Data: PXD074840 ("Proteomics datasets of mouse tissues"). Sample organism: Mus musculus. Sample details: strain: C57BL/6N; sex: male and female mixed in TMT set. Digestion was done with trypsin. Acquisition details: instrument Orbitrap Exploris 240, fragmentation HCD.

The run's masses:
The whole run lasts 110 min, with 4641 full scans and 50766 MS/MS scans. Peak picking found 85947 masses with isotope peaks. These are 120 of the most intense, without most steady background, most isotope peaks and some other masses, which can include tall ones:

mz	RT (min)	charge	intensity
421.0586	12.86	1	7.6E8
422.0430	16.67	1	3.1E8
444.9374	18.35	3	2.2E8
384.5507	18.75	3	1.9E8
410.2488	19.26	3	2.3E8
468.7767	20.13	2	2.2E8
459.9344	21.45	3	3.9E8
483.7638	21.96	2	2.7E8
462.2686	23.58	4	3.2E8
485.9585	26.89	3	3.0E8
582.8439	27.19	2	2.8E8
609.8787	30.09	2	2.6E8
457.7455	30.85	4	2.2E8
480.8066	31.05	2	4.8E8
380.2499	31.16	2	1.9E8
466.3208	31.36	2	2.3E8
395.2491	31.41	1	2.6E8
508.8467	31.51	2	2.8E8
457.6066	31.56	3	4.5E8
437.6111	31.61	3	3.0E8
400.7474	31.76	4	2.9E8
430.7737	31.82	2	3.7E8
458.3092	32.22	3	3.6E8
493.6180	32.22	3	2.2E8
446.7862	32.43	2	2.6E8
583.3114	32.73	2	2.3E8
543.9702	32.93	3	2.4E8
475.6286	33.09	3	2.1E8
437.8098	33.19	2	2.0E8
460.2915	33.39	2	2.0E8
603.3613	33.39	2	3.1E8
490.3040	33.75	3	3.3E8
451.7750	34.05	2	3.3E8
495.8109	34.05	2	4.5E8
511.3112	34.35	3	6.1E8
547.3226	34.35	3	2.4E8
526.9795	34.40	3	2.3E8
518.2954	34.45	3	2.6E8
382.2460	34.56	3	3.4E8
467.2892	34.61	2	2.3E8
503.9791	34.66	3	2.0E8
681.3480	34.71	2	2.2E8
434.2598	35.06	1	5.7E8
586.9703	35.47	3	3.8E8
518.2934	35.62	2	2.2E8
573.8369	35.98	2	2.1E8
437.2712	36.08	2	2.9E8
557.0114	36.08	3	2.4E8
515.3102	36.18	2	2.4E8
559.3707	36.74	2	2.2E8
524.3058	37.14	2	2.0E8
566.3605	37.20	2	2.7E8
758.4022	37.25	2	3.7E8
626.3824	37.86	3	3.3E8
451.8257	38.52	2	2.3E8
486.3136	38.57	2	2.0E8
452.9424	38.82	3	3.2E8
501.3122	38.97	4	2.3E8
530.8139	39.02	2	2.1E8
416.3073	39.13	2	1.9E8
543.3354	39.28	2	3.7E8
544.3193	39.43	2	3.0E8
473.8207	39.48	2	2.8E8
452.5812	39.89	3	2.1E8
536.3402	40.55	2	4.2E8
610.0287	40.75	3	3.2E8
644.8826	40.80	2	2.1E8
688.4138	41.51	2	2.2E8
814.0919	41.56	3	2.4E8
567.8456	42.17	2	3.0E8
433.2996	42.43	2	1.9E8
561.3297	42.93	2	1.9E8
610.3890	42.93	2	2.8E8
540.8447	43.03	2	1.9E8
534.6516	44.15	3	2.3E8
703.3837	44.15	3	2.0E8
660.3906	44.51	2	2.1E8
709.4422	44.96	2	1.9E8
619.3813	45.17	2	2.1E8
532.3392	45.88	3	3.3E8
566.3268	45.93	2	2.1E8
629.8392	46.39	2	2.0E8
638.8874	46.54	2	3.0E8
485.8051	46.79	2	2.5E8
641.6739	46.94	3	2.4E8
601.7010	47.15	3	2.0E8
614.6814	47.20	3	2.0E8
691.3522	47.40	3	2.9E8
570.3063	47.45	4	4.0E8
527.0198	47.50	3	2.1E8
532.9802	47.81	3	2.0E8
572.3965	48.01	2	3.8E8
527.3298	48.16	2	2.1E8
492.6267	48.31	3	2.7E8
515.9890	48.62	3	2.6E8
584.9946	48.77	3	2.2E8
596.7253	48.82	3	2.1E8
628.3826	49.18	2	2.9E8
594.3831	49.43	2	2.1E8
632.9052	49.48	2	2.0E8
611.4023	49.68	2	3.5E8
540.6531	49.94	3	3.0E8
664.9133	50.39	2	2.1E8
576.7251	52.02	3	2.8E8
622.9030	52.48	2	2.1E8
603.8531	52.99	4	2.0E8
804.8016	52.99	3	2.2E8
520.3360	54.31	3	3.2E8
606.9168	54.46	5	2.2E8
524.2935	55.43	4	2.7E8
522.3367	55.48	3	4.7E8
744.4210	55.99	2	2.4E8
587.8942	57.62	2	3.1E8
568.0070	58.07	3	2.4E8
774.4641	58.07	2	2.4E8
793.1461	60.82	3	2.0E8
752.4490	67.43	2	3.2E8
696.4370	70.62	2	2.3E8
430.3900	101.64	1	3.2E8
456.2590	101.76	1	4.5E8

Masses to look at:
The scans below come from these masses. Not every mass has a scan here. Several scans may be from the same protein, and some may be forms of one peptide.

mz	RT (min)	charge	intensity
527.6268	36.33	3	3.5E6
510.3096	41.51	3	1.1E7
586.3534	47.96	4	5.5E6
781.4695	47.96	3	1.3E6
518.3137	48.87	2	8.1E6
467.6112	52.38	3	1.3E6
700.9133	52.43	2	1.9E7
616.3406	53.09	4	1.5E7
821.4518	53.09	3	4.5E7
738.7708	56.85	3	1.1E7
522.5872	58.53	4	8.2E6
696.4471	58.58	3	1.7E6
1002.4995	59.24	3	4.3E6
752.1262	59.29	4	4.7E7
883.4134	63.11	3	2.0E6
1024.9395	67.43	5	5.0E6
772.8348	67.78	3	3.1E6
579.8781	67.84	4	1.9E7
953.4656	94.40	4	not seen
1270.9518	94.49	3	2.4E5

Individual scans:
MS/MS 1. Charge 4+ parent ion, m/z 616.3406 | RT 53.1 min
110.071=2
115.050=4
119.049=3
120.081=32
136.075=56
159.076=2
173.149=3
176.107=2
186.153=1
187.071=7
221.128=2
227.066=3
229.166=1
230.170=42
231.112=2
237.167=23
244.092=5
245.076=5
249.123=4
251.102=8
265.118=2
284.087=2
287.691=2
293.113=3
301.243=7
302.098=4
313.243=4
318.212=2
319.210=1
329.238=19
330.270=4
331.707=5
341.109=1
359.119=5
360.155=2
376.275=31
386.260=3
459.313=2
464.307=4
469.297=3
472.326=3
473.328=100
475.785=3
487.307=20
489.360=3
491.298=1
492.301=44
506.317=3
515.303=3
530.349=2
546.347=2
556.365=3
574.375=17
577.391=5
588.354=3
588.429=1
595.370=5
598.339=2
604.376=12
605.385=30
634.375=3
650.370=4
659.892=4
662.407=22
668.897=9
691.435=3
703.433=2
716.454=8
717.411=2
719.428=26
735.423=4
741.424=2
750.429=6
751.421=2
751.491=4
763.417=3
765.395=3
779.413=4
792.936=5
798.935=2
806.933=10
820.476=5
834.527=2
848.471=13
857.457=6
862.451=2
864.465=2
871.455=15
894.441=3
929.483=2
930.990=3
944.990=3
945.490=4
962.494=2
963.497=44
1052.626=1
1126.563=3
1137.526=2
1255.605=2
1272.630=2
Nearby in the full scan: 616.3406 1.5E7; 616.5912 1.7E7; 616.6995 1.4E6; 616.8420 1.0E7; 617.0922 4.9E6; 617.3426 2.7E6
Assignments: {"376.275": "y1 +K[+229.1629]", "473.328": "y2 +P", "237.167": "y2^2+", "574.375": "y3 +T", "287.691": "y3^2+", "604.376": "y6^2+ +K[+229.1629]EF", "668.897": "y7^2+ +E", "750.429": "y8^2+ +Y", "929.483": "y12^2+", "329.238": "b1 +[+229.1629]-V", "492.301": "b2 +Y", "605.385": "b3 +I", "662.407": "b4 +G", "719.428": "b5 +G", "848.471": "b6 +E", "963.497": "b7 +D", "1126.563": "b8 +Y", "1255.605": "b9 +E", "806.933": "b10^2+ +K[+229.1629]", "871.455": "b11^2+ +E", "944.990": "b12^2+ +F", "556.365": "y3-H2O", "703.433": "y4-H2O", "595.370": "y6-H2O^2+", "659.892": "y7-H2O^2+", "741.424": "y8-H2O^2+", "798.935": "y9-H2O^2+", "945.490": "b7-H2O", "862.451": "b11-H2O^2+", "301.243": "a1", "464.307": "a2", "577.391": "a3", "691.435": "a5", "820.476": "a6", "115.050": "int GG", "159.076": "int GE-CO", "187.071": "int GE", "221.128": "int FT-CO", "227.066": "int ED-H2O", "231.112": "int FT-H2O", "244.092": "int GGE", "245.076": "int ED", "249.123": "int FT", "265.118": "int YE-CO", "284.087": "int GED-H2O", "293.113": "int YE", "302.098": "int GED", "359.119": "int GGED", "459.313": "int EK[+229.1629]-CO", "469.297": "int EK[+229.1629]-H2O", "487.307": "int EK[+229.1629]", "634.375": "int K[+229.1629]EF", "650.370": "int YEK[+229.1629]", "735.423": "int K[+229.1629]EFT", "763.417": "int EK[+229.1629]EF", "765.395": "int DYEK[+229.1629]", "779.413": "int YEK[+229.1629]E", "120.081": "immonium F", "136.075": "immonium Y", "230.170": "intact tag"}
Proposed peptide: [+229.1629]-VYIGGEDYEK[+229.1629]EFTPK[+229.1629] [99%]

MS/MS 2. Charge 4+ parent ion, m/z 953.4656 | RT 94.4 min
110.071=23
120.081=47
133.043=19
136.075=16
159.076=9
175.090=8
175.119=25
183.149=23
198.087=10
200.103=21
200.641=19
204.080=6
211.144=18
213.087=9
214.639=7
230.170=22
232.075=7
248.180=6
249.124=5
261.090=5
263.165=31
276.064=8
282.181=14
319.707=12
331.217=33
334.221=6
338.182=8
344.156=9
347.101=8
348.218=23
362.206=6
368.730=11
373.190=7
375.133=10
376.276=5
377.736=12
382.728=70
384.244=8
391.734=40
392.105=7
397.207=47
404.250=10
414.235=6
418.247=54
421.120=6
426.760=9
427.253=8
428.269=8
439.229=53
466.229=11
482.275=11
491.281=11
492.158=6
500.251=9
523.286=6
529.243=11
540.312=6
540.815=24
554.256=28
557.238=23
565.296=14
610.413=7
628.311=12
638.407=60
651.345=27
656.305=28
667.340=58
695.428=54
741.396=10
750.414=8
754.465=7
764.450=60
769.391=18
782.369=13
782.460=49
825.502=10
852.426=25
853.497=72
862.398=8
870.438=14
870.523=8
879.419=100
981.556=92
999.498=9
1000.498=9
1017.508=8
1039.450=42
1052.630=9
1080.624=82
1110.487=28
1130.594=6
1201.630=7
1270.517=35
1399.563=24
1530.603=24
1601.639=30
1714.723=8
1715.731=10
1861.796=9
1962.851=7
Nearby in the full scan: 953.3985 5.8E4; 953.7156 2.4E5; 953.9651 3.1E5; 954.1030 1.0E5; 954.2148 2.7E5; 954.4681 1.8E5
Assignments: {"175.119": "y1 +R", "338.182": "y2 +Y", "439.229": "y3 +T", "554.256": "y4 +D", "667.340": "y5 +I", "782.369": "y6 +D", "879.419": "y7 +P", "1039.450": "y8 +C[+57.0215]", "1110.487": "y9 +A", "1270.517": "y10 +C[+57.0215]", "1399.563": "y11 +E", "1530.603": "y12 +M", "1601.639": "y13 +A", "1714.723": "y14 +L", "1861.796": "y15 +F", "1962.851": "y16 +T", "331.217": "b1 +[+229.1629]-T", "428.269": "b2 +P", "638.407": "b4 +PL", "695.428": "b5 +G", "782.460": "b6 +S", "853.497": "b7 +A", "981.556": "b8 +Q", "1080.624": "b9 +V", "862.398": "y7-NH3", "764.450": "b6-H2O", "610.413": "a4", "754.465": "a6", "825.502": "a7", "1052.630": "a9", "159.076": "int SA", "183.149": "int PL-CO", "200.103": "int AQ", "204.080": "int C[+57.0215]A-CO", "211.144": "int PL", "213.087": "int PD", "232.075": "int C[+57.0215]A", "249.124": "int TF", "261.090": "int ME", "276.064": "int DC[+57.0215]", "282.181": "int PLA", "344.156": "int GSAQ", "347.101": "int ADC[+57.0215]", "362.206": "int LTF", "373.190": "int C[+57.0215]VL", "375.133": "int DC[+57.0215]V", "392.105": "int C[+57.0215]AC[+57.0215]", "397.207": "int PLAD", "421.120": "int MEC[+57.0215]", "492.158": "int AMEC[+57.0215]", "523.286": "int PPLGSA", "557.238": "int PLADC[+57.0215]", "656.305": "int PLADC[+57.0215]V", "120.081": "immonium F", "133.043": "immonium C(cam)", "136.075": "immonium Y", "230.170": "intact tag", "1715.731": "y14 iso1"}
Proposed peptide: [+229.1629]-TPPLGSAQVPLADC[+57.0215]VLTFLAMEC[+57.0215]AC[+57.0215]PDIDTYR [99%]

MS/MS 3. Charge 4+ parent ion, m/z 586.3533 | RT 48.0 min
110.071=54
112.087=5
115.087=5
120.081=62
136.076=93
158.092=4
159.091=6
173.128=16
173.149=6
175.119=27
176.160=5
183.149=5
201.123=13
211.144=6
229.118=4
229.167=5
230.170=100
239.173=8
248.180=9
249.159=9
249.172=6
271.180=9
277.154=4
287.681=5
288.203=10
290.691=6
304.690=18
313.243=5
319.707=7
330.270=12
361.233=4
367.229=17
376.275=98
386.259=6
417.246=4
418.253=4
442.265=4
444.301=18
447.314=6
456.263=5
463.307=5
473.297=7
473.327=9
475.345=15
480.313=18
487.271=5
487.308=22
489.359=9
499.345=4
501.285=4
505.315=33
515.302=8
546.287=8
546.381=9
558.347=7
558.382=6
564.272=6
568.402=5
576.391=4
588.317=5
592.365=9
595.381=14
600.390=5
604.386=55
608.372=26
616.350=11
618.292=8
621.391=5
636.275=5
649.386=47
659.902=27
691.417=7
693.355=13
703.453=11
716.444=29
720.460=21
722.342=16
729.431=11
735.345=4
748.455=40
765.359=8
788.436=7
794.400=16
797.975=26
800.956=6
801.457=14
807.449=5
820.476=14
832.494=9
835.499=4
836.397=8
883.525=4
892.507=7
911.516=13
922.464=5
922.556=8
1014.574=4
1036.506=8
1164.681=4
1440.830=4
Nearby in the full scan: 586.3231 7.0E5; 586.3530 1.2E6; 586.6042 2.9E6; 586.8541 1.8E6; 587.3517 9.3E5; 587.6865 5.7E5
Assignments: {"376.275": "y1 +K[+229.1629]", "505.315": "y2 +E", "604.386": "y3 +V", "703.453": "y4 +V", "832.494": "y5 +E", "595.381": "y6^2+ +K[+229.1629]", "659.902": "y7^2+ +E", "716.444": "y8^2+ +L", "797.975": "y9^2+ +Y", "592.365": "b3 +K[+229.1629]FS", "649.386": "b4 +G", "748.455": "b5 +V", "911.516": "b6 +Y", "456.263": "b6^2+", "820.476": "b10^2+", "487.308": "y2-H2O", "287.681": "b3-H2O^2+", "330.270": "a1", "621.391": "a4", "720.460": "a5", "883.525": "a6", "201.123": "int EV-CO", "229.118": "int EV", "249.159": "int YL-CO", "277.154": "int YL", "600.390": "int LEK[+229.1629]", "616.350": "int EK[+229.1629]E", "729.431": "int LEK[+229.1629]E", "120.081": "immonium F", "136.076": "immonium Y", "230.170": "intact tag"}
Proposed peptide: K[+229.1629]FSGVYLEK[+229.1629]EVVEK[+229.1629] [98%]

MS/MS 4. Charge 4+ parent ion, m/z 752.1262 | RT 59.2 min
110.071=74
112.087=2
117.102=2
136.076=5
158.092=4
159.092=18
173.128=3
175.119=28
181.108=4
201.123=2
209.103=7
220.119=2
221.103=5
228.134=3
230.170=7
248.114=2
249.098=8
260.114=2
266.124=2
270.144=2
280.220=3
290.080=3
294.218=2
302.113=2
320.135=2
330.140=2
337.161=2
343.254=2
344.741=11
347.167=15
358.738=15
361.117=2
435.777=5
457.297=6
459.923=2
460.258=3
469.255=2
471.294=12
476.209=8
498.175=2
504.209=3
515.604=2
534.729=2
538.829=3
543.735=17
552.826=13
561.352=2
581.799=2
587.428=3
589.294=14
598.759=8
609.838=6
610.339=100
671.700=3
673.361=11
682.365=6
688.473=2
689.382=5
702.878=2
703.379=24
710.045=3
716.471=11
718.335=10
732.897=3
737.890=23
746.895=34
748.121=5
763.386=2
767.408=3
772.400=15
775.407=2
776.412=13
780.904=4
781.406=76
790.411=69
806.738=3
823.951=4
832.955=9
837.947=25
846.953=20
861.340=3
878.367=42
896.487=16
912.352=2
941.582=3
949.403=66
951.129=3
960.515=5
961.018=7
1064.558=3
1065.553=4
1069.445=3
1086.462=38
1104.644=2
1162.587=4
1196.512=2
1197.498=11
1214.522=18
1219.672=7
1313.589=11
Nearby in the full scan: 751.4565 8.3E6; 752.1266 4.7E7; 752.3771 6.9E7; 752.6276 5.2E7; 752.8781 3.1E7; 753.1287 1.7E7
Assignments: {"175.119": "y1 +R", "347.167": "y3 +GD", "476.209": "y4 +E", "589.294": "y5 +L", "718.335": "y6 +E", "878.367": "y7 +C[+57.0215]", "949.403": "y8 +A", "1086.462": "y9 +H", "543.735": "y9^2+", "1214.522": "y10 +Q", "1313.589": "y11 +V", "587.428": "b1 +[+229.1629]-K[+229.1629]", "294.218": "b1^2+", "716.471": "b2 +E", "358.738": "b2^2+", "435.777": "b4^2+ +PG", "941.582": "b5 +A", "471.294": "b5^2+", "1104.644": "b6 +Y", "552.826": "b6^2+", "1219.672": "b7 +D", "610.339": "b7^2+", "703.379": "b8^2+ +W", "746.895": "b9^2+ +S", "790.411": "b10^2+ +S", "846.953": "b11^2+ +I", "896.487": "b12^2+ +V", "960.515": "b13^2+ +Q", "1064.558": "b15^2+ +HA", "710.045": "b15^3+", "763.386": "b16^3+ +C[+57.0215]", "158.092": "y1-NH3", "330.140": "y3-NH3", "861.340": "y7-NH3", "1069.445": "y9-NH3", "534.729": "y9-H2O^2+", "1196.512": "y10-H2O", "1197.498": "y10-NH3", "598.759": "y10-H2O^2+", "737.890": "b9-H2O^2+", "781.406": "b10-H2O^2+", "837.947": "b11-H2O^2+", "688.473": "a2", "173.128": "int SI-CO", "181.108": "int HA-CO", "201.123": "int SI", "209.103": "int HA", "228.134": "int VQ", "266.124": "int QH", "290.080": "int C[+57.0215]E", "302.113": "int DW", "337.161": "int QHA", "361.117": "int AC[+57.0215]E", "498.175": "int HAC[+57.0215]E", "504.209": "int PGAYD", "110.071": "immonium H", "112.087": "immonium R-NH3", "136.076": "immonium Y", "159.092": "immonium W", "230.170": "intact tag", "961.018": "b13^2+ iso1"}
Proposed peptide: [+229.1629]-K[+229.1629]EPGAYDWSSIVQHAC[+57.0215]ELEGDR [99%]

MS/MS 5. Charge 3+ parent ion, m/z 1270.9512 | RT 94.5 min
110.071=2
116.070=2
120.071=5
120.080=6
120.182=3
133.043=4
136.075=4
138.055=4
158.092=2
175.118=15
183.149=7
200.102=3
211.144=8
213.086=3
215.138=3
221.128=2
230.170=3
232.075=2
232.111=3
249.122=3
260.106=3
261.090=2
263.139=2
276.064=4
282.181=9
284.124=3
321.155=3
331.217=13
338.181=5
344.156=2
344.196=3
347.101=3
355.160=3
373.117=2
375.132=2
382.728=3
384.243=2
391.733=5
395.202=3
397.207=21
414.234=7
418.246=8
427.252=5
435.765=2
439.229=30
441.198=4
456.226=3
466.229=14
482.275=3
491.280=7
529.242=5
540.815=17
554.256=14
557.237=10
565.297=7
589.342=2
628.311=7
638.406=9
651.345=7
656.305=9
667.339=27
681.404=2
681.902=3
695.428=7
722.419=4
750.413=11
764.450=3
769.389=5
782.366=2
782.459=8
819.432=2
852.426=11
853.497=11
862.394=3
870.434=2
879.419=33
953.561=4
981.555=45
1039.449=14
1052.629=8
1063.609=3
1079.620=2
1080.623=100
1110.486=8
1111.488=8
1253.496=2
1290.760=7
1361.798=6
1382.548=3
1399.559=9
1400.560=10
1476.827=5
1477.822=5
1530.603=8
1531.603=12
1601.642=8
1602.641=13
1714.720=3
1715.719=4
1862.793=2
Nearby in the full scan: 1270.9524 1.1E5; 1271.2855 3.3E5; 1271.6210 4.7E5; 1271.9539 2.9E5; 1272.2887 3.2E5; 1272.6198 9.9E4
Same neutral mass as scan 2, in a different charge state and at about the same time. Shared peaks include scan 2's y6, y7, y8, y9, y11, y12, y13 and y14.
Assignments: {"175.118": "y1 +R", "338.181": "y2 +Y", "439.229": "y3 +T", "554.256": "y4 +D", "667.339": "y5 +I", "782.366": "y6 +D", "879.419": "y7 +P", "1039.449": "y8 +C[+57.0215]", "1110.486": "y9 +A", "1399.559": "y11 +EC[+57.0215]", "1530.603": "y12 +M", "1601.642": "y13 +A", "1714.720": "y14 +L", "331.217": "b1 +[+229.1629]-T", "638.406": "b4 +PPL", "695.428": "b5 +G", "782.459": "b6 +S", "853.497": "b7 +A", "981.555": "b8 +Q", "1080.623": "b9 +V", "1290.760": "b11 +PL", "1361.798": "b12 +A", "1476.827": "b13 +D", "158.092": "y1-NH3", "321.155": "y2-NH3", "862.394": "y7-NH3", "1253.496": "y10-NH3", "764.450": "b6-H2O", "953.561": "a8", "1052.629": "a9", "183.149": "int PL-CO", "200.102": "int AQ", "211.144": "int PL", "213.086": "int PD", "215.138": "int LT", "221.128": "int TF-CO", "232.075": "int C[+57.0215]A", "232.111": "int C[+57.0215]V-CO", "249.122": "int TF", "260.106": "int C[+57.0215]V", "261.090": "int ME", "276.064": "int DC[+57.0215]", "282.181": "int PLA", "344.156": "int GSAQ", "347.101": "int ADC[+57.0215]", "373.117": "int C[+57.0215]PD", "375.132": "int DC[+57.0215]V", "397.207": "int PLAD", "441.198": "int PDID", "557.237": "int PLADC[+57.0215]", "656.305": "int PLADC[+57.0215]V", "120.080": "immonium F", "133.043": "immonium C(cam)", "136.075": "immonium Y", "230.170": "intact tag", "1111.488": "y9 iso1", "1400.560": "y11 iso1", "1477.822": "b13 iso1", "1531.603": "y12 iso1", "1602.641": "y13 iso1", "1715.719": "y14 iso1"}
Proposed peptide: [+229.1629]-TPPLGSAQVPLADC[+57.0215]VLTFLAMEC[+57.0215]AC[+57.0215]PDIDTYR [99%]

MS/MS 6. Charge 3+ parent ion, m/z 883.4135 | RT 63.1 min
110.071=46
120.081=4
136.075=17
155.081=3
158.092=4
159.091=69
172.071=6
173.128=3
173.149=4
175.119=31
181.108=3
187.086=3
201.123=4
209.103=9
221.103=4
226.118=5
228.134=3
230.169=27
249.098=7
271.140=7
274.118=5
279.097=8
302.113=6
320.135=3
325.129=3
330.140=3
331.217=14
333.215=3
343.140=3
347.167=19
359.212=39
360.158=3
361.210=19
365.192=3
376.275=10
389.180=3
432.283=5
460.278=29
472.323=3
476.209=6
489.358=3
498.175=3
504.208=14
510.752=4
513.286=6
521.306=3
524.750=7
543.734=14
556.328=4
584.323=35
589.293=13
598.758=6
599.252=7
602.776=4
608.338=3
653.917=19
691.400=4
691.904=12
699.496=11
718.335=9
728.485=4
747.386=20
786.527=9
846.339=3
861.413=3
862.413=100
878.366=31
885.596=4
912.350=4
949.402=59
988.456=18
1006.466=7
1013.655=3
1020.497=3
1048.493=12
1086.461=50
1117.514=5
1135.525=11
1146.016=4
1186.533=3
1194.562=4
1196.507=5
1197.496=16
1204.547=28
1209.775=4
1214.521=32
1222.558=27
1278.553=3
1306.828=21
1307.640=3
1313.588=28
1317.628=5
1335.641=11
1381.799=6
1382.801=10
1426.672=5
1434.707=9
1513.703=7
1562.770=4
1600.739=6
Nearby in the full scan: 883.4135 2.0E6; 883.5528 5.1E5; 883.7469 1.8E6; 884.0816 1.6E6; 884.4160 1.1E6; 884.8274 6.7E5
Against scan 4, this peptide measures about 357.26 Da lighter. The peaks in common include scan 4's y5, y6, y7, y8, y9, y9^2+, y10 and y11. Shifted by that mass: scan 4's b2 to 359.212 (b1 here), b5 to 584.323 (b4 here), b6 to 747.386 (b5 here), b7 to 862.413 (b6 here).
Assignments: {"175.119": "y1 +R", "347.167": "y3 +GD", "476.209": "y4 +E", "589.293": "y5 +L", "718.335": "y6 +E", "878.366": "y7 +C[+57.0215]", "949.402": "y8 +A", "1086.461": "y9 +H", "543.734": "y9^2+", "1214.521": "y10 +Q", "1313.588": "y11 +V", "1426.672": "y12 +I", "1513.703": "y13 +S", "1600.739": "y14 +S", "359.212": "b1 +[+229.1629]-E", "513.286": "b3 +PG", "584.323": "b4 +A", "747.386": "b5 +Y", "862.413": "b6 +D", "1048.493": "b7 +W", "1135.525": "b8 +S", "1222.558": "b9 +S", "1335.641": "b10 +I", "1434.707": "b11 +V", "1562.770": "b12 +Q", "158.092": "y1-NH3", "330.140": "y3-NH3", "1196.507": "y10-H2O", "1197.496": "y10-NH3", "598.758": "y10-H2O^2+", "599.252": "y10-NH3^2+", "1117.514": "b8-H2O", "1204.547": "b9-H2O", "1317.628": "b10-H2O", "331.217": "a1", "556.328": "a4", "1020.497": "a7", "1194.562": "a9", "1307.640": "a10", "155.081": "int PG", "173.128": "int SI-CO", "181.108": "int HA-CO", "201.123": "int SI", "209.103": "int HA", "226.118": "int PGA", "228.134": "int VQ", "274.118": "int WS", "279.097": "int YD", "302.113": "int DW", "365.192": "int VQH", "389.180": "int PGAY", "498.175": "int HAC[+57.0215]E", "504.208": "int PGAYD", "110.071": "immonium H", "136.075": "immonium Y", "159.091": "immonium W", "230.169": "intact tag"}
Proposed peptide: [+229.1629]-EPGAYDWSSIVQHAC[+57.0215]ELEGDR [99%]

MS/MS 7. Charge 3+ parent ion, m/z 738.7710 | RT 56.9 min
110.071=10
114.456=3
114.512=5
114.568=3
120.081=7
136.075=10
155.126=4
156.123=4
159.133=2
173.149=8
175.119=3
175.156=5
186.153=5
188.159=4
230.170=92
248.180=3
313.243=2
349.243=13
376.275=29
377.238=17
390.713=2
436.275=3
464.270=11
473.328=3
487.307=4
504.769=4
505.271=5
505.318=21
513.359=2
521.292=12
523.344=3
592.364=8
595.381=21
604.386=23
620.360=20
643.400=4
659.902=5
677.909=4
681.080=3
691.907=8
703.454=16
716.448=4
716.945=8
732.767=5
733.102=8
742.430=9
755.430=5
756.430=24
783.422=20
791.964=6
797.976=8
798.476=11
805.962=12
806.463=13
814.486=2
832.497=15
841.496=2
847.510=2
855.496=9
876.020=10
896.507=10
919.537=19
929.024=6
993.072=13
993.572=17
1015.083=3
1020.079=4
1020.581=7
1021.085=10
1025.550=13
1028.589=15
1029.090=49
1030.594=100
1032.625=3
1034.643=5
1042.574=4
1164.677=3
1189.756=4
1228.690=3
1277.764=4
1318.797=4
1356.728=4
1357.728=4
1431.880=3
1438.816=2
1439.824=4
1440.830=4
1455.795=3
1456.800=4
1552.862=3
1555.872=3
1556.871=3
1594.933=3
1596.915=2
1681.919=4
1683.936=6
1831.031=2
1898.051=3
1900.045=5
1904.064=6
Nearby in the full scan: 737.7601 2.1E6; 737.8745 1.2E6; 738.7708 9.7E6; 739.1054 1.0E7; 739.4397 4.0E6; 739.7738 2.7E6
Against scan 3, this peptide measures about 128.09 Da lighter. The peaks in common include scan 3's y2, y3, y4, y5, y6^2+, y7^2+, y8^2+ and y9^2+. Moved by the same mass, divided by the ion's charge: that scan's b3 to 464.270 (b2 here), b4 to 521.292 (b3 here), b5 to 620.360 (b4 here), b6 to 783.422 (b5 here), b10^2+ to 756.430 (b9^2+ here).
Assignments: {"376.275": "y1 +K[+229.1629]", "505.318": "y2 +E", "604.386": "y3 +V", "703.454": "y4 +V", "832.497": "y5 +E", "1189.756": "y6 +K[+229.1629]", "595.381": "y6^2+", "1318.797": "y7 +E", "659.902": "y7^2+", "1431.880": "y8 +L", "716.448": "y8^2+", "1594.933": "y9 +Y", "797.976": "y9^2+", "847.510": "y10^2+ +V", "876.020": "y11^2+ +G", "919.537": "y12^2+ +S", "377.238": "b1 +[+229.1629]-F", "464.270": "b2 +S", "521.292": "b3 +G", "620.360": "b4 +V", "783.422": "b5 +Y", "896.507": "b6 +L", "1025.550": "b7 +E", "691.907": "b8^2+ +K[+229.1629]", "756.430": "b9^2+ +E", "805.962": "b10^2+ +V", "855.496": "b11^2+ +V", "487.307": "y2-H2O", "814.486": "y5-H2O", "349.243": "a1", "436.275": "a2", "592.364": "a4", "755.430": "a5", "732.767": "prec-H2O^3+", "733.102": "prec-NH3^3+", "120.081": "immonium F", "136.075": "immonium Y", "230.170": "intact tag", "798.476": "y9^2+ iso1", "806.463": "b10^2+ iso1"}
Proposed peptide: [+229.1629]-FSGVYLEK[+229.1629]EVVEK[+229.1629] [99%]

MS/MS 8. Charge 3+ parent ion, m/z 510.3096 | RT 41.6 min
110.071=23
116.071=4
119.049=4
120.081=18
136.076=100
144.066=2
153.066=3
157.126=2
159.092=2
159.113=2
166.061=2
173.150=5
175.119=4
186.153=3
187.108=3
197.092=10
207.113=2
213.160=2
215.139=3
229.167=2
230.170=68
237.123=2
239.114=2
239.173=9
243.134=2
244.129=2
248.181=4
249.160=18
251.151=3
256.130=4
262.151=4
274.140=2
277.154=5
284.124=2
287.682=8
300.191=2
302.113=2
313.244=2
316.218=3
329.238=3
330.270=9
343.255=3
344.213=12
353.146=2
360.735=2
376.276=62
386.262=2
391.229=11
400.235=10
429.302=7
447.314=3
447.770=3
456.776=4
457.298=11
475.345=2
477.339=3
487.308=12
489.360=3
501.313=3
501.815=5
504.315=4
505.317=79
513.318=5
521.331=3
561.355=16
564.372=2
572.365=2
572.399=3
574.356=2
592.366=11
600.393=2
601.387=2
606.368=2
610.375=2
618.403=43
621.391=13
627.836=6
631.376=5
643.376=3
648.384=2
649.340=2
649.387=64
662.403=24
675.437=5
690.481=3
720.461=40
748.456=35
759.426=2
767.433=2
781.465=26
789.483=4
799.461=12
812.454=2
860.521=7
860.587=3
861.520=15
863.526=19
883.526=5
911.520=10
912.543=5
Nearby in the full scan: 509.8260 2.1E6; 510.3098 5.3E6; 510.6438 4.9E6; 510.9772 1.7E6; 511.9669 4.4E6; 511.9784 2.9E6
Compared with scan 3, the neutral mass is about 813.48 Da lighter. The peaks in common include that scan's b3, b4, b5, b6, y1 and y2.
Assignments: {"376.276": "y1 +K[+229.1629]", "505.317": "y2 +E", "618.403": "y3 +L", "781.465": "y4 +Y", "592.366": "b3 +K[+229.1629]FS", "649.387": "b4 +G", "748.456": "b5 +V", "911.520": "b6 +Y", "487.308": "y2-H2O", "600.393": "y3-H2O", "574.356": "b3-H2O", "287.682": "b3-H2O^2+", "631.376": "b4-H2O", "330.270": "a1", "477.339": "a2", "564.372": "a3", "621.391": "a4", "720.461": "a5", "883.526": "a6", "215.139": "int LE-CO", "243.134": "int LE", "244.129": "int SGV", "249.160": "int YL-CO", "277.154": "int YL", "120.081": "immonium F", "136.076": "immonium Y", "230.170": "intact tag"}
Proposed peptide: K[+229.1629]FSGVYLEK[+229.1629] [90%]

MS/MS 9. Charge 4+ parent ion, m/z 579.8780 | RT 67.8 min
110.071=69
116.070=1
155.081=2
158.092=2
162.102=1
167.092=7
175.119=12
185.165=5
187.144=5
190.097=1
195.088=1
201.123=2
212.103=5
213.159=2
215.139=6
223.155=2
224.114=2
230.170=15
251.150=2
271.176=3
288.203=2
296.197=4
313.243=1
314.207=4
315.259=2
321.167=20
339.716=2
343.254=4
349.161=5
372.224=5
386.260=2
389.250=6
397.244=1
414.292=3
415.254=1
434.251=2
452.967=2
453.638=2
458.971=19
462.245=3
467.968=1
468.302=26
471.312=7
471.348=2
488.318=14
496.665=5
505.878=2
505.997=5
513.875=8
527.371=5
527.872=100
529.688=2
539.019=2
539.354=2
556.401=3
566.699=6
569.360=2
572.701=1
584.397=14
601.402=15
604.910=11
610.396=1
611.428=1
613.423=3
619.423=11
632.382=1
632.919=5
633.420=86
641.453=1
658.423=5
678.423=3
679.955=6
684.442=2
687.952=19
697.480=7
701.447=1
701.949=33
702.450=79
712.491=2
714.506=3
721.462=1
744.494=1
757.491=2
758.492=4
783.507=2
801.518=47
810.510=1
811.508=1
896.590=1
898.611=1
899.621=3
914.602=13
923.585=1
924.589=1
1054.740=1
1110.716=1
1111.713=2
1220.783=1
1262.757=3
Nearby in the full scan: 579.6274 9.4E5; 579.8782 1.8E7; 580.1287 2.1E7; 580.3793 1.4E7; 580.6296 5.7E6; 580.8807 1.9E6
Assignments: {"175.119": "y1 +R", "288.203": "y2 +L", "389.250": "y3 +T", "488.318": "y4 +V", "601.402": "y5 +L", "702.450": "y6 +T", "801.518": "y7 +V", "914.602": "y8 +L", "1262.757": "y12", "810.510": "y13^2+ +K[+229.1629]", "343.254": "b1 +[+229.1629]-L", "414.292": "b2 +A", "471.312": "b3 +G", "584.397": "b4 +L", "697.480": "b5 +L", "1054.740": "b6 +K[+229.1629]", "527.872": "b6^2+", "604.910": "b8^2+ +PG", "633.420": "b9^2+ +G", "701.949": "b10^2+ +H", "468.302": "b10^3+", "758.492": "b11^2+ +L", "505.997": "b11^3+", "539.019": "b12^3+ +V", "572.701": "b13^3+ +T", "610.396": "b14^3+ +L", "158.092": "y1-NH3", "271.176": "y2-NH3", "372.224": "y3-NH3", "684.442": "y6-H2O", "783.507": "y7-H2O", "896.590": "y8-H2O", "315.259": "a1", "556.401": "a4", "155.081": "int PG", "167.092": "int GH-CO", "185.165": "int LV-CO", "187.144": "int TL-CO", "195.088": "int GH", "201.123": "int VT", "212.103": "int PGG", "213.159": "int LV", "215.139": "int TL", "223.155": "int HL-CO", "251.150": "int HL", "296.197": "int LVT-H2O", "314.207": "int LVT", "349.161": "int PGGH", "415.254": "int TLVT", "462.245": "int PGGHL", "471.348": "int LK[+229.1629]", "569.360": "int K[+229.1629]PGG", "641.453": "int GLLK[+229.1629]", "110.071": "immonium H", "230.170": "intact tag", "539.354": "b12^3+ iso1"}
Proposed peptide: [+229.1629]-LAGLLK[+229.1629]PGGHLVTLVTLR [99%]

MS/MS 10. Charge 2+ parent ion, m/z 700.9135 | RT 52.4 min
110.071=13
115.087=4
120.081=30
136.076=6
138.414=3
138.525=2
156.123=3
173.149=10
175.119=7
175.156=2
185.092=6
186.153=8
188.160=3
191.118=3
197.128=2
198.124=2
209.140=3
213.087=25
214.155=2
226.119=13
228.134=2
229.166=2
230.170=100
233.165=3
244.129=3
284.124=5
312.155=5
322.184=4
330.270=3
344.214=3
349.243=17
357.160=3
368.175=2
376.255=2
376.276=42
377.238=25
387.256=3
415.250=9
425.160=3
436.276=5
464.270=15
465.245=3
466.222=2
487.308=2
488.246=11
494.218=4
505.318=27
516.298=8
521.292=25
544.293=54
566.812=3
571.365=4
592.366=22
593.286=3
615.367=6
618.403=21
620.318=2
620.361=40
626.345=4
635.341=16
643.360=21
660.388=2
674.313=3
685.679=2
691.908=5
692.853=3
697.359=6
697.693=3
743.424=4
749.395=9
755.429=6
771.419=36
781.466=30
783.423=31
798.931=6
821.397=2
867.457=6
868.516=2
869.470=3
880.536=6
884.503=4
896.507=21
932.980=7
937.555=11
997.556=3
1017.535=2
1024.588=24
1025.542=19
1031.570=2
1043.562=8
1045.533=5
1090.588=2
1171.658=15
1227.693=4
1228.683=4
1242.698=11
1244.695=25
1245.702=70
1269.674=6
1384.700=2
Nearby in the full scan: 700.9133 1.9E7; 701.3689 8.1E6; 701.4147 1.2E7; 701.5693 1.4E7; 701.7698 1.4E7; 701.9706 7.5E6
Compared with scan 8, this peptide measures about 128.09 Da lighter. Shared peaks include that scan's y1, y2, y3 and y4. Moved by the same mass: that scan's b3 to 464.270 (b2 here), b4 to 521.292 (b3 here), b5 to 620.361 (b4 here), b6 to 783.423 (b5 here).
Assignments: {"376.276": "y1 +K[+229.1629]", "505.318": "y2 +E", "618.403": "y3 +L", "781.466": "y4 +Y", "880.536": "y5 +V", "937.555": "y6 +G", "1024.588": "y7 +S", "377.238": "b1 +[+229.1629]-F", "464.270": "b2 +S", "521.292": "b3 +G", "620.361": "b4 +V", "783.423": "b5 +Y", "896.507": "b6 +L", "1025.542": "b7 +E", "487.308": "y2-H2O", "349.243": "a1", "436.276": "a2", "592.366": "a4", "755.429": "a5", "868.516": "a6", "997.556": "a7", "691.908": "prec-H2O^2+", "226.119": "int SGV-H2O", "244.129": "int SGV", "120.081": "immonium F", "136.076": "immonium Y", "230.170": "intact tag"}
Proposed peptide: [+229.1629]-FSGVYLEK[+229.1629] [99%]
Probable co-eluting peptide: [+229.1629]-GGAEVQIFAPDVPQMHVIDHTK[+229.1629]GEPSER/5 at m/z 701.37, with y1 175.119, b2 344.214, b3 415.250, y4 488.246, b4 544.293, b5 643.360, y6 674.313, b6 771.419, b7 884.503, b8 1031.570, y9 1269.674, y10 1384.700

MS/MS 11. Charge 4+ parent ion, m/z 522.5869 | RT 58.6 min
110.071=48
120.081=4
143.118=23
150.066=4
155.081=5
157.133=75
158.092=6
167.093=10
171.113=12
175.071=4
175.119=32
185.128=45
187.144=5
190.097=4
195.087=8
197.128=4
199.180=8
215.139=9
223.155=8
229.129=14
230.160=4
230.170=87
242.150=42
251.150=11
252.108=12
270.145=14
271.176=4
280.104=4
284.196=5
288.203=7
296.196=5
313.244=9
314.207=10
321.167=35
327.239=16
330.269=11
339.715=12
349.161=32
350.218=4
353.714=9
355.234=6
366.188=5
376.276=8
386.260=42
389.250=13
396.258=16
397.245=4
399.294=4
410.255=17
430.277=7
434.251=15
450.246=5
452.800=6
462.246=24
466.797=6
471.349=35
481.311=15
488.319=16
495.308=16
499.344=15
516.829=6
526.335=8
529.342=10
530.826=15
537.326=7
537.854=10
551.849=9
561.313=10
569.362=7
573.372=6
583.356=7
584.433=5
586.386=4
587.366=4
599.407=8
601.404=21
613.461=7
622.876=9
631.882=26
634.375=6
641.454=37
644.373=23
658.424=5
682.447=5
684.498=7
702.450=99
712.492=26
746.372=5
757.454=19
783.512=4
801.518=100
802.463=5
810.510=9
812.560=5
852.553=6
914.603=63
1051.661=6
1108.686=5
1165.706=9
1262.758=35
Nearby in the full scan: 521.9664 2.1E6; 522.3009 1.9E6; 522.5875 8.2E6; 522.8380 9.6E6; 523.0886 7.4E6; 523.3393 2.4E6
Against scan 9, the neutral mass is about 229.16 Da lighter. The peaks in common include that scan's y3, y4, y5, y6, y7, y8, y12 and y13^2+. Shifted by that mass, divided by the ion's charge: scan 9's b2 to 185.128, b3 to 242.150, b4 to 355.234, b10^2+ to 587.366.
Assignments: {"175.119": "y1 +R", "288.203": "y2 +L", "389.250": "y3 +T", "488.319": "y4 +V", "601.404": "y5 +L", "702.450": "y6 +T", "801.518": "y7 +V", "914.603": "y8 +L", "1051.661": "y9 +H", "526.335": "y9^2+", "1108.686": "y10 +G", "1165.706": "y11 +G", "583.356": "y11^2+", "1262.758": "y12 +P", "631.882": "y12^2+", "810.510": "y13^2+ +K[+229.1629]", "185.128": "b2 +LA", "242.150": "b3 +G", "355.234": "b4 +L", "587.366": "b10^2+", "158.092": "y1-NH3", "271.176": "y2-NH3", "783.512": "y7-H2O", "622.876": "y12-H2O^2+", "157.133": "a2", "327.239": "a4", "143.118": "int GL-CO", "155.081": "int PG", "167.093": "int GH-CO", "171.113": "int GL", "187.144": "int TL-CO", "195.087": "int GH", "197.128": "int TL-H2O", "215.139": "int TL", "223.155": "int HL-CO", "251.150": "int HL", "252.108": "int GGH", "284.196": "int GLL", "296.196": "int LVT-H2O", "314.207": "int LVT", "349.161": "int PGGH", "350.218": "int HLV", "462.246": "int PGGHL", "471.349": "int LK[+229.1629]", "561.313": "int PGGHLV", "569.362": "int K[+229.1629]PGG", "584.433": "int LLK[+229.1629]", "641.454": "int GLLK[+229.1629]", "110.071": "immonium H", "230.170": "intact tag"}
Proposed peptide: LAGLLK[+229.1629]PGGHLVTLVTLR [99%]

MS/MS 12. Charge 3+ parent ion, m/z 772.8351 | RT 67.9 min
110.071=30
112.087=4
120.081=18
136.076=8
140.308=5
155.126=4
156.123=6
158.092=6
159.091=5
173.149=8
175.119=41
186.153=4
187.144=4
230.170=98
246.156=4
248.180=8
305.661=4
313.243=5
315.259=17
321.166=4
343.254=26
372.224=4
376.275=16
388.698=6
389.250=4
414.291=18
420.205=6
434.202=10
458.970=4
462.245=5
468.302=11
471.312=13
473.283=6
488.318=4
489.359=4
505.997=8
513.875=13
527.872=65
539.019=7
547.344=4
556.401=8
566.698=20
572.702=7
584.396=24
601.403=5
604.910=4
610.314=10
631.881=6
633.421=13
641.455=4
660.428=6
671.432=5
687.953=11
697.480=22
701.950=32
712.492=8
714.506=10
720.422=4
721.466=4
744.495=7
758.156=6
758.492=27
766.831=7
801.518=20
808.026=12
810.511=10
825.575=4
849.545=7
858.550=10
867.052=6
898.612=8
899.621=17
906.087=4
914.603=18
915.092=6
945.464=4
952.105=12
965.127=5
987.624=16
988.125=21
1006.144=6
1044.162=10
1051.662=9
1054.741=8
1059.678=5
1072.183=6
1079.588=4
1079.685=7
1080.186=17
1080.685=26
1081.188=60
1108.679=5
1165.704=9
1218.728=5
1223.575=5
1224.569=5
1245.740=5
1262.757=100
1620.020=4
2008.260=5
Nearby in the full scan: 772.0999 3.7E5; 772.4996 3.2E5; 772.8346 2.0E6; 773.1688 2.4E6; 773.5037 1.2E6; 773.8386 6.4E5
The same neutral mass as scan 9, at another charge and at about the same time. The peaks in common include that scan's y1, y3, y4, y5, y7, y8, y12 and y13^2+.
Assignments: {"175.119": "y1 +R", "389.250": "y3 +TL", "488.318": "y4 +V", "601.403": "y5 +L", "801.518": "y7 +VT", "914.603": "y8 +L", "1051.662": "y9 +H", "1108.679": "y10 +G", "1165.704": "y11 +G", "1262.757": "y12 +P", "631.881": "y12^2+", "1620.020": "y13 +K[+229.1629]", "810.511": "y13^2+", "867.052": "y14^2+ +L", "952.105": "y16^2+ +GL", "987.624": "y17^2+ +A", "343.254": "b1 +[+229.1629]-L", "414.291": "b2 +A", "471.312": "b3 +G", "584.396": "b4 +L", "697.480": "b5 +L", "1054.741": "b6 +K[+229.1629]", "527.872": "b6^2+", "604.910": "b8^2+ +PG", "633.421": "b9^2+ +G", "701.950": "b10^2+ +H", "758.492": "b11^2+ +L", "808.026": "b12^2+ +V", "858.550": "b13^2+ +T", "915.092": "b14^2+ +L", "158.092": "y1-NH3", "372.224": "y3-NH3", "1245.740": "y12-NH3", "849.545": "b13-H2O^2+", "906.087": "b14-H2O^2+", "1006.144": "b16-H2O^2+", "315.259": "a1", "556.401": "a4", "766.831": "prec-H2O^3+", "462.245": "int PGGHL", "641.455": "int GLLK[+229.1629]", "110.071": "immonium H", "112.087": "immonium R-NH3", "230.170": "intact tag", "988.125": "y17^2+ iso1"}
Proposed peptide: [+229.1629]-LAGLLK[+229.1629]PGGHLVTLVTLR [99%]

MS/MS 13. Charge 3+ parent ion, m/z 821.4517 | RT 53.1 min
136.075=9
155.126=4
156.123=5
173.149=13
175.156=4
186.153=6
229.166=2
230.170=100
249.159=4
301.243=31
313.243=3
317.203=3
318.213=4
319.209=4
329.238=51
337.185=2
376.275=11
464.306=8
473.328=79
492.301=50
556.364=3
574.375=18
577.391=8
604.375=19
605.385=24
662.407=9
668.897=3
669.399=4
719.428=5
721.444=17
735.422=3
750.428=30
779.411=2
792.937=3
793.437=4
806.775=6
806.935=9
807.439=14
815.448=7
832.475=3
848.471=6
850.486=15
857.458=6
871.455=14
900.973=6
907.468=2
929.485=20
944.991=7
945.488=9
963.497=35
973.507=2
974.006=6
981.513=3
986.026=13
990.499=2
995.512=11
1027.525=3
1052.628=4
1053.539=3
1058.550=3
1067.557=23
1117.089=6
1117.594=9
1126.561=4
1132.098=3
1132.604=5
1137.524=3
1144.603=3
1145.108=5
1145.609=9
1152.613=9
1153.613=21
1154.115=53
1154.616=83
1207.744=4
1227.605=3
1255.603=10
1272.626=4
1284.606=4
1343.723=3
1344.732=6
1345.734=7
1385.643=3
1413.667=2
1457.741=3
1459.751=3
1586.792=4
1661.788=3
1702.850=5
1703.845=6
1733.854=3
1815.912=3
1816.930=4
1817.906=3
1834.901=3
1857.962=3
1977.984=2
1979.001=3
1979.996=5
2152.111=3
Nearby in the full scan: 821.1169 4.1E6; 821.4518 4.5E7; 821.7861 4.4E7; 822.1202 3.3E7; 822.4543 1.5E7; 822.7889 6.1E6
Same neutral mass as scan 1, in a different charge state and at about the same time. Shared peaks include that scan's b12^2+, y1, y2, y3, y6^2+, y7^2+, y8^2+ and y12^2+.
Assignments: {"376.275": "y1 +K[+229.1629]", "473.328": "y2 +P", "574.375": "y3 +T", "721.444": "y4 +F", "850.486": "y5 +E", "1207.744": "y6 +K[+229.1629]", "604.375": "y6^2+", "668.897": "y7^2+ +E", "750.428": "y8^2+ +Y", "900.973": "y11^2+ +GED", "1857.962": "y12 +G", "929.485": "y12^2+", "986.026": "y13^2+ +I", "1067.557": "y14^2+ +Y", "329.238": "b1 +[+229.1629]-V", "492.301": "b2 +Y", "605.385": "b3 +I", "662.407": "b4 +G", "719.428": "b5 +G", "848.471": "b6 +E", "963.497": "b7 +D", "1126.561": "b8 +Y", "1255.603": "b9 +E", "806.935": "b10^2+ +K[+229.1629]", "871.455": "b11^2+ +E", "944.991": "b12^2+ +F", "995.512": "b13^2+ +T", "556.364": "y3-H2O", "832.475": "y5-H2O", "1058.550": "y14-H2O^2+", "945.488": "b7-H2O", "301.243": "a1", "464.306": "a2", "577.391": "a3", "1227.605": "a9", "815.448": "prec-H2O^3+", "735.422": "int K[+229.1629]EFT", "779.411": "int YEK[+229.1629]E", "136.075": "immonium Y", "230.170": "intact tag", "669.399": "y7^2+ iso1", "807.439": "b10^2+ iso1"}
Proposed peptide: [+229.1629]-VYIGGEDYEK[+229.1629]EFTPK[+229.1629] [99%]

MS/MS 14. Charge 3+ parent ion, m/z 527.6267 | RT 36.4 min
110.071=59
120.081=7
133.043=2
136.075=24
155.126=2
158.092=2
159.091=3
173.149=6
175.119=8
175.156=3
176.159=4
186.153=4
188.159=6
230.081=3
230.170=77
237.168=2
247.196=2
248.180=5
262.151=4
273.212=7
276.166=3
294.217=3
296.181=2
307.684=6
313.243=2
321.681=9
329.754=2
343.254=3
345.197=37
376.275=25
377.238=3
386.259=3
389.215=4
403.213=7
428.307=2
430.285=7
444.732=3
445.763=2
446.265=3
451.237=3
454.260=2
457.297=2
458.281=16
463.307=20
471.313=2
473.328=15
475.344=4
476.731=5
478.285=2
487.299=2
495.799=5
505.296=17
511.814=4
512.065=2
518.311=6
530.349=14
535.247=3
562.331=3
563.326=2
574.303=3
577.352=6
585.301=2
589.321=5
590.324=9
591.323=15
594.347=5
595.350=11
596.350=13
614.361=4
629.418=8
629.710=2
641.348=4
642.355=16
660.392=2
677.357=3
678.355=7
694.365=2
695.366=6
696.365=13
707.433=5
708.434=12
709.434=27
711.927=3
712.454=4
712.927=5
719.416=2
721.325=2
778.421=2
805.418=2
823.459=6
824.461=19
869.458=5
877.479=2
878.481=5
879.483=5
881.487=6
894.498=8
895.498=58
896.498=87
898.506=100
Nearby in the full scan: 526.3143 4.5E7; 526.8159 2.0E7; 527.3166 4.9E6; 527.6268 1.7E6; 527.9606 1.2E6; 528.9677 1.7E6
Assignments: {"376.275": "y1 +K[+229.1629]", "473.328": "y2 +P", "237.168": "y2^2+", "530.349": "y3 +G", "629.418": "y4 +V", "377.238": "b1 +[+229.1629]-F", "505.296": "b2 +Q", "642.355": "b3 +H", "321.681": "b3^2+", "805.418": "b4 +Y", "403.213": "b4^2+", "476.731": "b5^2+ +M[+15.9949]", "712.454": "y5-CH4SO", "614.361": "a3", "110.071": "immonium H", "120.081": "immonium F", "136.075": "immonium Y", "230.170": "intact tag"}
Proposed peptide: [+229.1629]-FQHYM[+15.9949]VGPK[+229.1629] [99%]

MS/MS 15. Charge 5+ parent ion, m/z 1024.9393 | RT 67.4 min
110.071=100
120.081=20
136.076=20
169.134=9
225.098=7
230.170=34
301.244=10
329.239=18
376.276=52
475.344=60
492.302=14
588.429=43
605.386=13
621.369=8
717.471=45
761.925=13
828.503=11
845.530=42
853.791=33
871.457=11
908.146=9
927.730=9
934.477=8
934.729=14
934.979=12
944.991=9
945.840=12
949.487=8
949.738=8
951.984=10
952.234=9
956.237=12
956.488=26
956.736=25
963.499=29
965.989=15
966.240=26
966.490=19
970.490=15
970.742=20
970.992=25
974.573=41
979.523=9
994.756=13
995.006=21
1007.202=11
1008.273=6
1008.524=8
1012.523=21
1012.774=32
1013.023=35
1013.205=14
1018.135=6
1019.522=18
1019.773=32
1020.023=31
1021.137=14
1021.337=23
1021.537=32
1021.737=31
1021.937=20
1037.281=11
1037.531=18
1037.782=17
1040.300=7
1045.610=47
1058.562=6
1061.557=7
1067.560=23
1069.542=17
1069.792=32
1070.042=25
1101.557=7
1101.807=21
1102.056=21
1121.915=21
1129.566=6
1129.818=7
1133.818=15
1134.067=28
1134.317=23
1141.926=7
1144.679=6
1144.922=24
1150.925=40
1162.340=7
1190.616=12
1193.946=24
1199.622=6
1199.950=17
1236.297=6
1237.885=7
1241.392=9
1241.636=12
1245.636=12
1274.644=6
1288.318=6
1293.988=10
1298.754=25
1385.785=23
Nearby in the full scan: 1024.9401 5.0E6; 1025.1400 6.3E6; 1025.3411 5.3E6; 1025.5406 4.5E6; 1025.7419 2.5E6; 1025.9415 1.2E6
Assignments: {"376.276": "y1 +K[+229.1629]", "475.344": "y2 +V", "588.429": "y3 +I", "717.471": "y4 +E", "845.530": "y5 +Q", "974.573": "y6 +E", "1045.610": "y7 +A", "1144.679": "y8 +V", "621.369": "y9^2+ +P", "1298.754": "y10 +G", "1385.785": "y11 +S", "761.925": "y12^2+ +H", "1199.622": "y19^2+", "329.239": "b1 +[+229.1629]-V", "492.302": "b2 +Y", "605.386": "b3 +I", "963.499": "b7", "871.457": "b11^2+", "944.991": "b12^2+ +F", "853.791": "b16^3+", "908.146": "b17^3+ +Y", "945.840": "b18^3+ +L", "979.523": "b19^3+ +T", "1013.205": "b20^3+ +T", "1067.560": "b21^3+ +Y", "1121.915": "b22^3+ +Y", "1150.925": "b23^3+ +S", "1199.950": "b24^3+ +F", "1245.636": "b25^3+ +H", "1274.644": "b26^3+ +S", "828.503": "y5-NH3", "1190.616": "y19-H2O^2+", "301.244": "a1", "1021.137": "prec-H2O^5+", "1021.337": "prec-NH3^5+", "225.098": "int HS", "110.071": "immonium H", "120.081": "immonium F", "136.076": "immonium Y", "230.170": "intact tag", "1021.537": "prec-NH3^5+ iso1", "1021.737": "prec-NH3^5+ iso2", "1021.937": "prec-NH3^5+ iso3"}
Proposed peptide: [+229.1629]-VYIGGEDYEK[+229.1629]EFTPK[+229.1629]DYLTTYYSFHSGPVAEQEIVK[+229.1629] via the M+1 peak [99%]

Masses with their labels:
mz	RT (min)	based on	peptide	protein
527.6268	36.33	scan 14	[+229.1629]-FQHYM[+15.9949]VGPK[+229.1629]	Inmt
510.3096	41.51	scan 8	K[+229.1629]FSGVYLEK[+229.1629]	Inmt
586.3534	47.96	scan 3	K[+229.1629]FSGVYLEK[+229.1629]EVVEK[+229.1629]	Inmt
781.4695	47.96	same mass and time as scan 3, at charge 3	K[+229.1629]FSGVYLEK[+229.1629]EVVEK[+229.1629]	Inmt
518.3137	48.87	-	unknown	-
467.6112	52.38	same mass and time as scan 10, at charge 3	[+229.1629]-FSGVYLEK[+229.1629]	Inmt
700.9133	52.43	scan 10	[+229.1629]-FSGVYLEK[+229.1629]	Inmt
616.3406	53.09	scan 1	[+229.1629]-VYIGGEDYEK[+229.1629]EFTPK[+229.1629]	Inmt
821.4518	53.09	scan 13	[+229.1629]-VYIGGEDYEK[+229.1629]EFTPK[+229.1629]	Inmt
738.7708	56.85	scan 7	[+229.1629]-FSGVYLEK[+229.1629]EVVEK[+229.1629]	Inmt
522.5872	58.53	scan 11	LAGLLK[+229.1629]PGGHLVTLVTLR	Inmt
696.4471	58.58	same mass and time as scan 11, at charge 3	LAGLLK[+229.1629]PGGHLVTLVTLR	Inmt
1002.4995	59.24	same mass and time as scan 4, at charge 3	[+229.1629]-K[+229.1629]EPGAYDWSSIVQHAC[+57.0215]ELEGDR	Inmt
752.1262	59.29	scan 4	[+229.1629]-K[+229.1629]EPGAYDWSSIVQHAC[+57.0215]ELEGDR	Inmt
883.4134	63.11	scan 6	[+229.1629]-EPGAYDWSSIVQHAC[+57.0215]ELEGDR	Inmt
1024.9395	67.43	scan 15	[+229.1629]-VYIGGEDYEK[+229.1629]EFTPK[+229.1629]DYLTTYYSFHSGPVAEQEIVK[+229.1629] via the M+1 peak	Inmt
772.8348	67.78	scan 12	[+229.1629]-LAGLLK[+229.1629]PGGHLVTLVTLR	Inmt
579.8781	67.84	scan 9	[+229.1629]-LAGLLK[+229.1629]PGGHLVTLVTLR	Inmt
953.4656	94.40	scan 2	[+229.1629]-TPPLGSAQVPLADC[+57.0215]VLTFLAMEC[+57.0215]AC[+57.0215]PDIDTYR	Inmt
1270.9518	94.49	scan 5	[+229.1629]-TPPLGSAQVPLADC[+57.0215]VLTFLAMEC[+57.0215]AC[+57.0215]PDIDTYR	Inmt

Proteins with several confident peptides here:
- Scans 1, 2, 3, 4, 5, 6, 7, 8, 9, 10, 11, 12, 13, 14 and 15: 11 peptides of Indolethylamine N-methyltransferase (Inmt, P40936). These scans cover residues 5-40, 101-122, 147-178 and 184-224 of its 264 residues.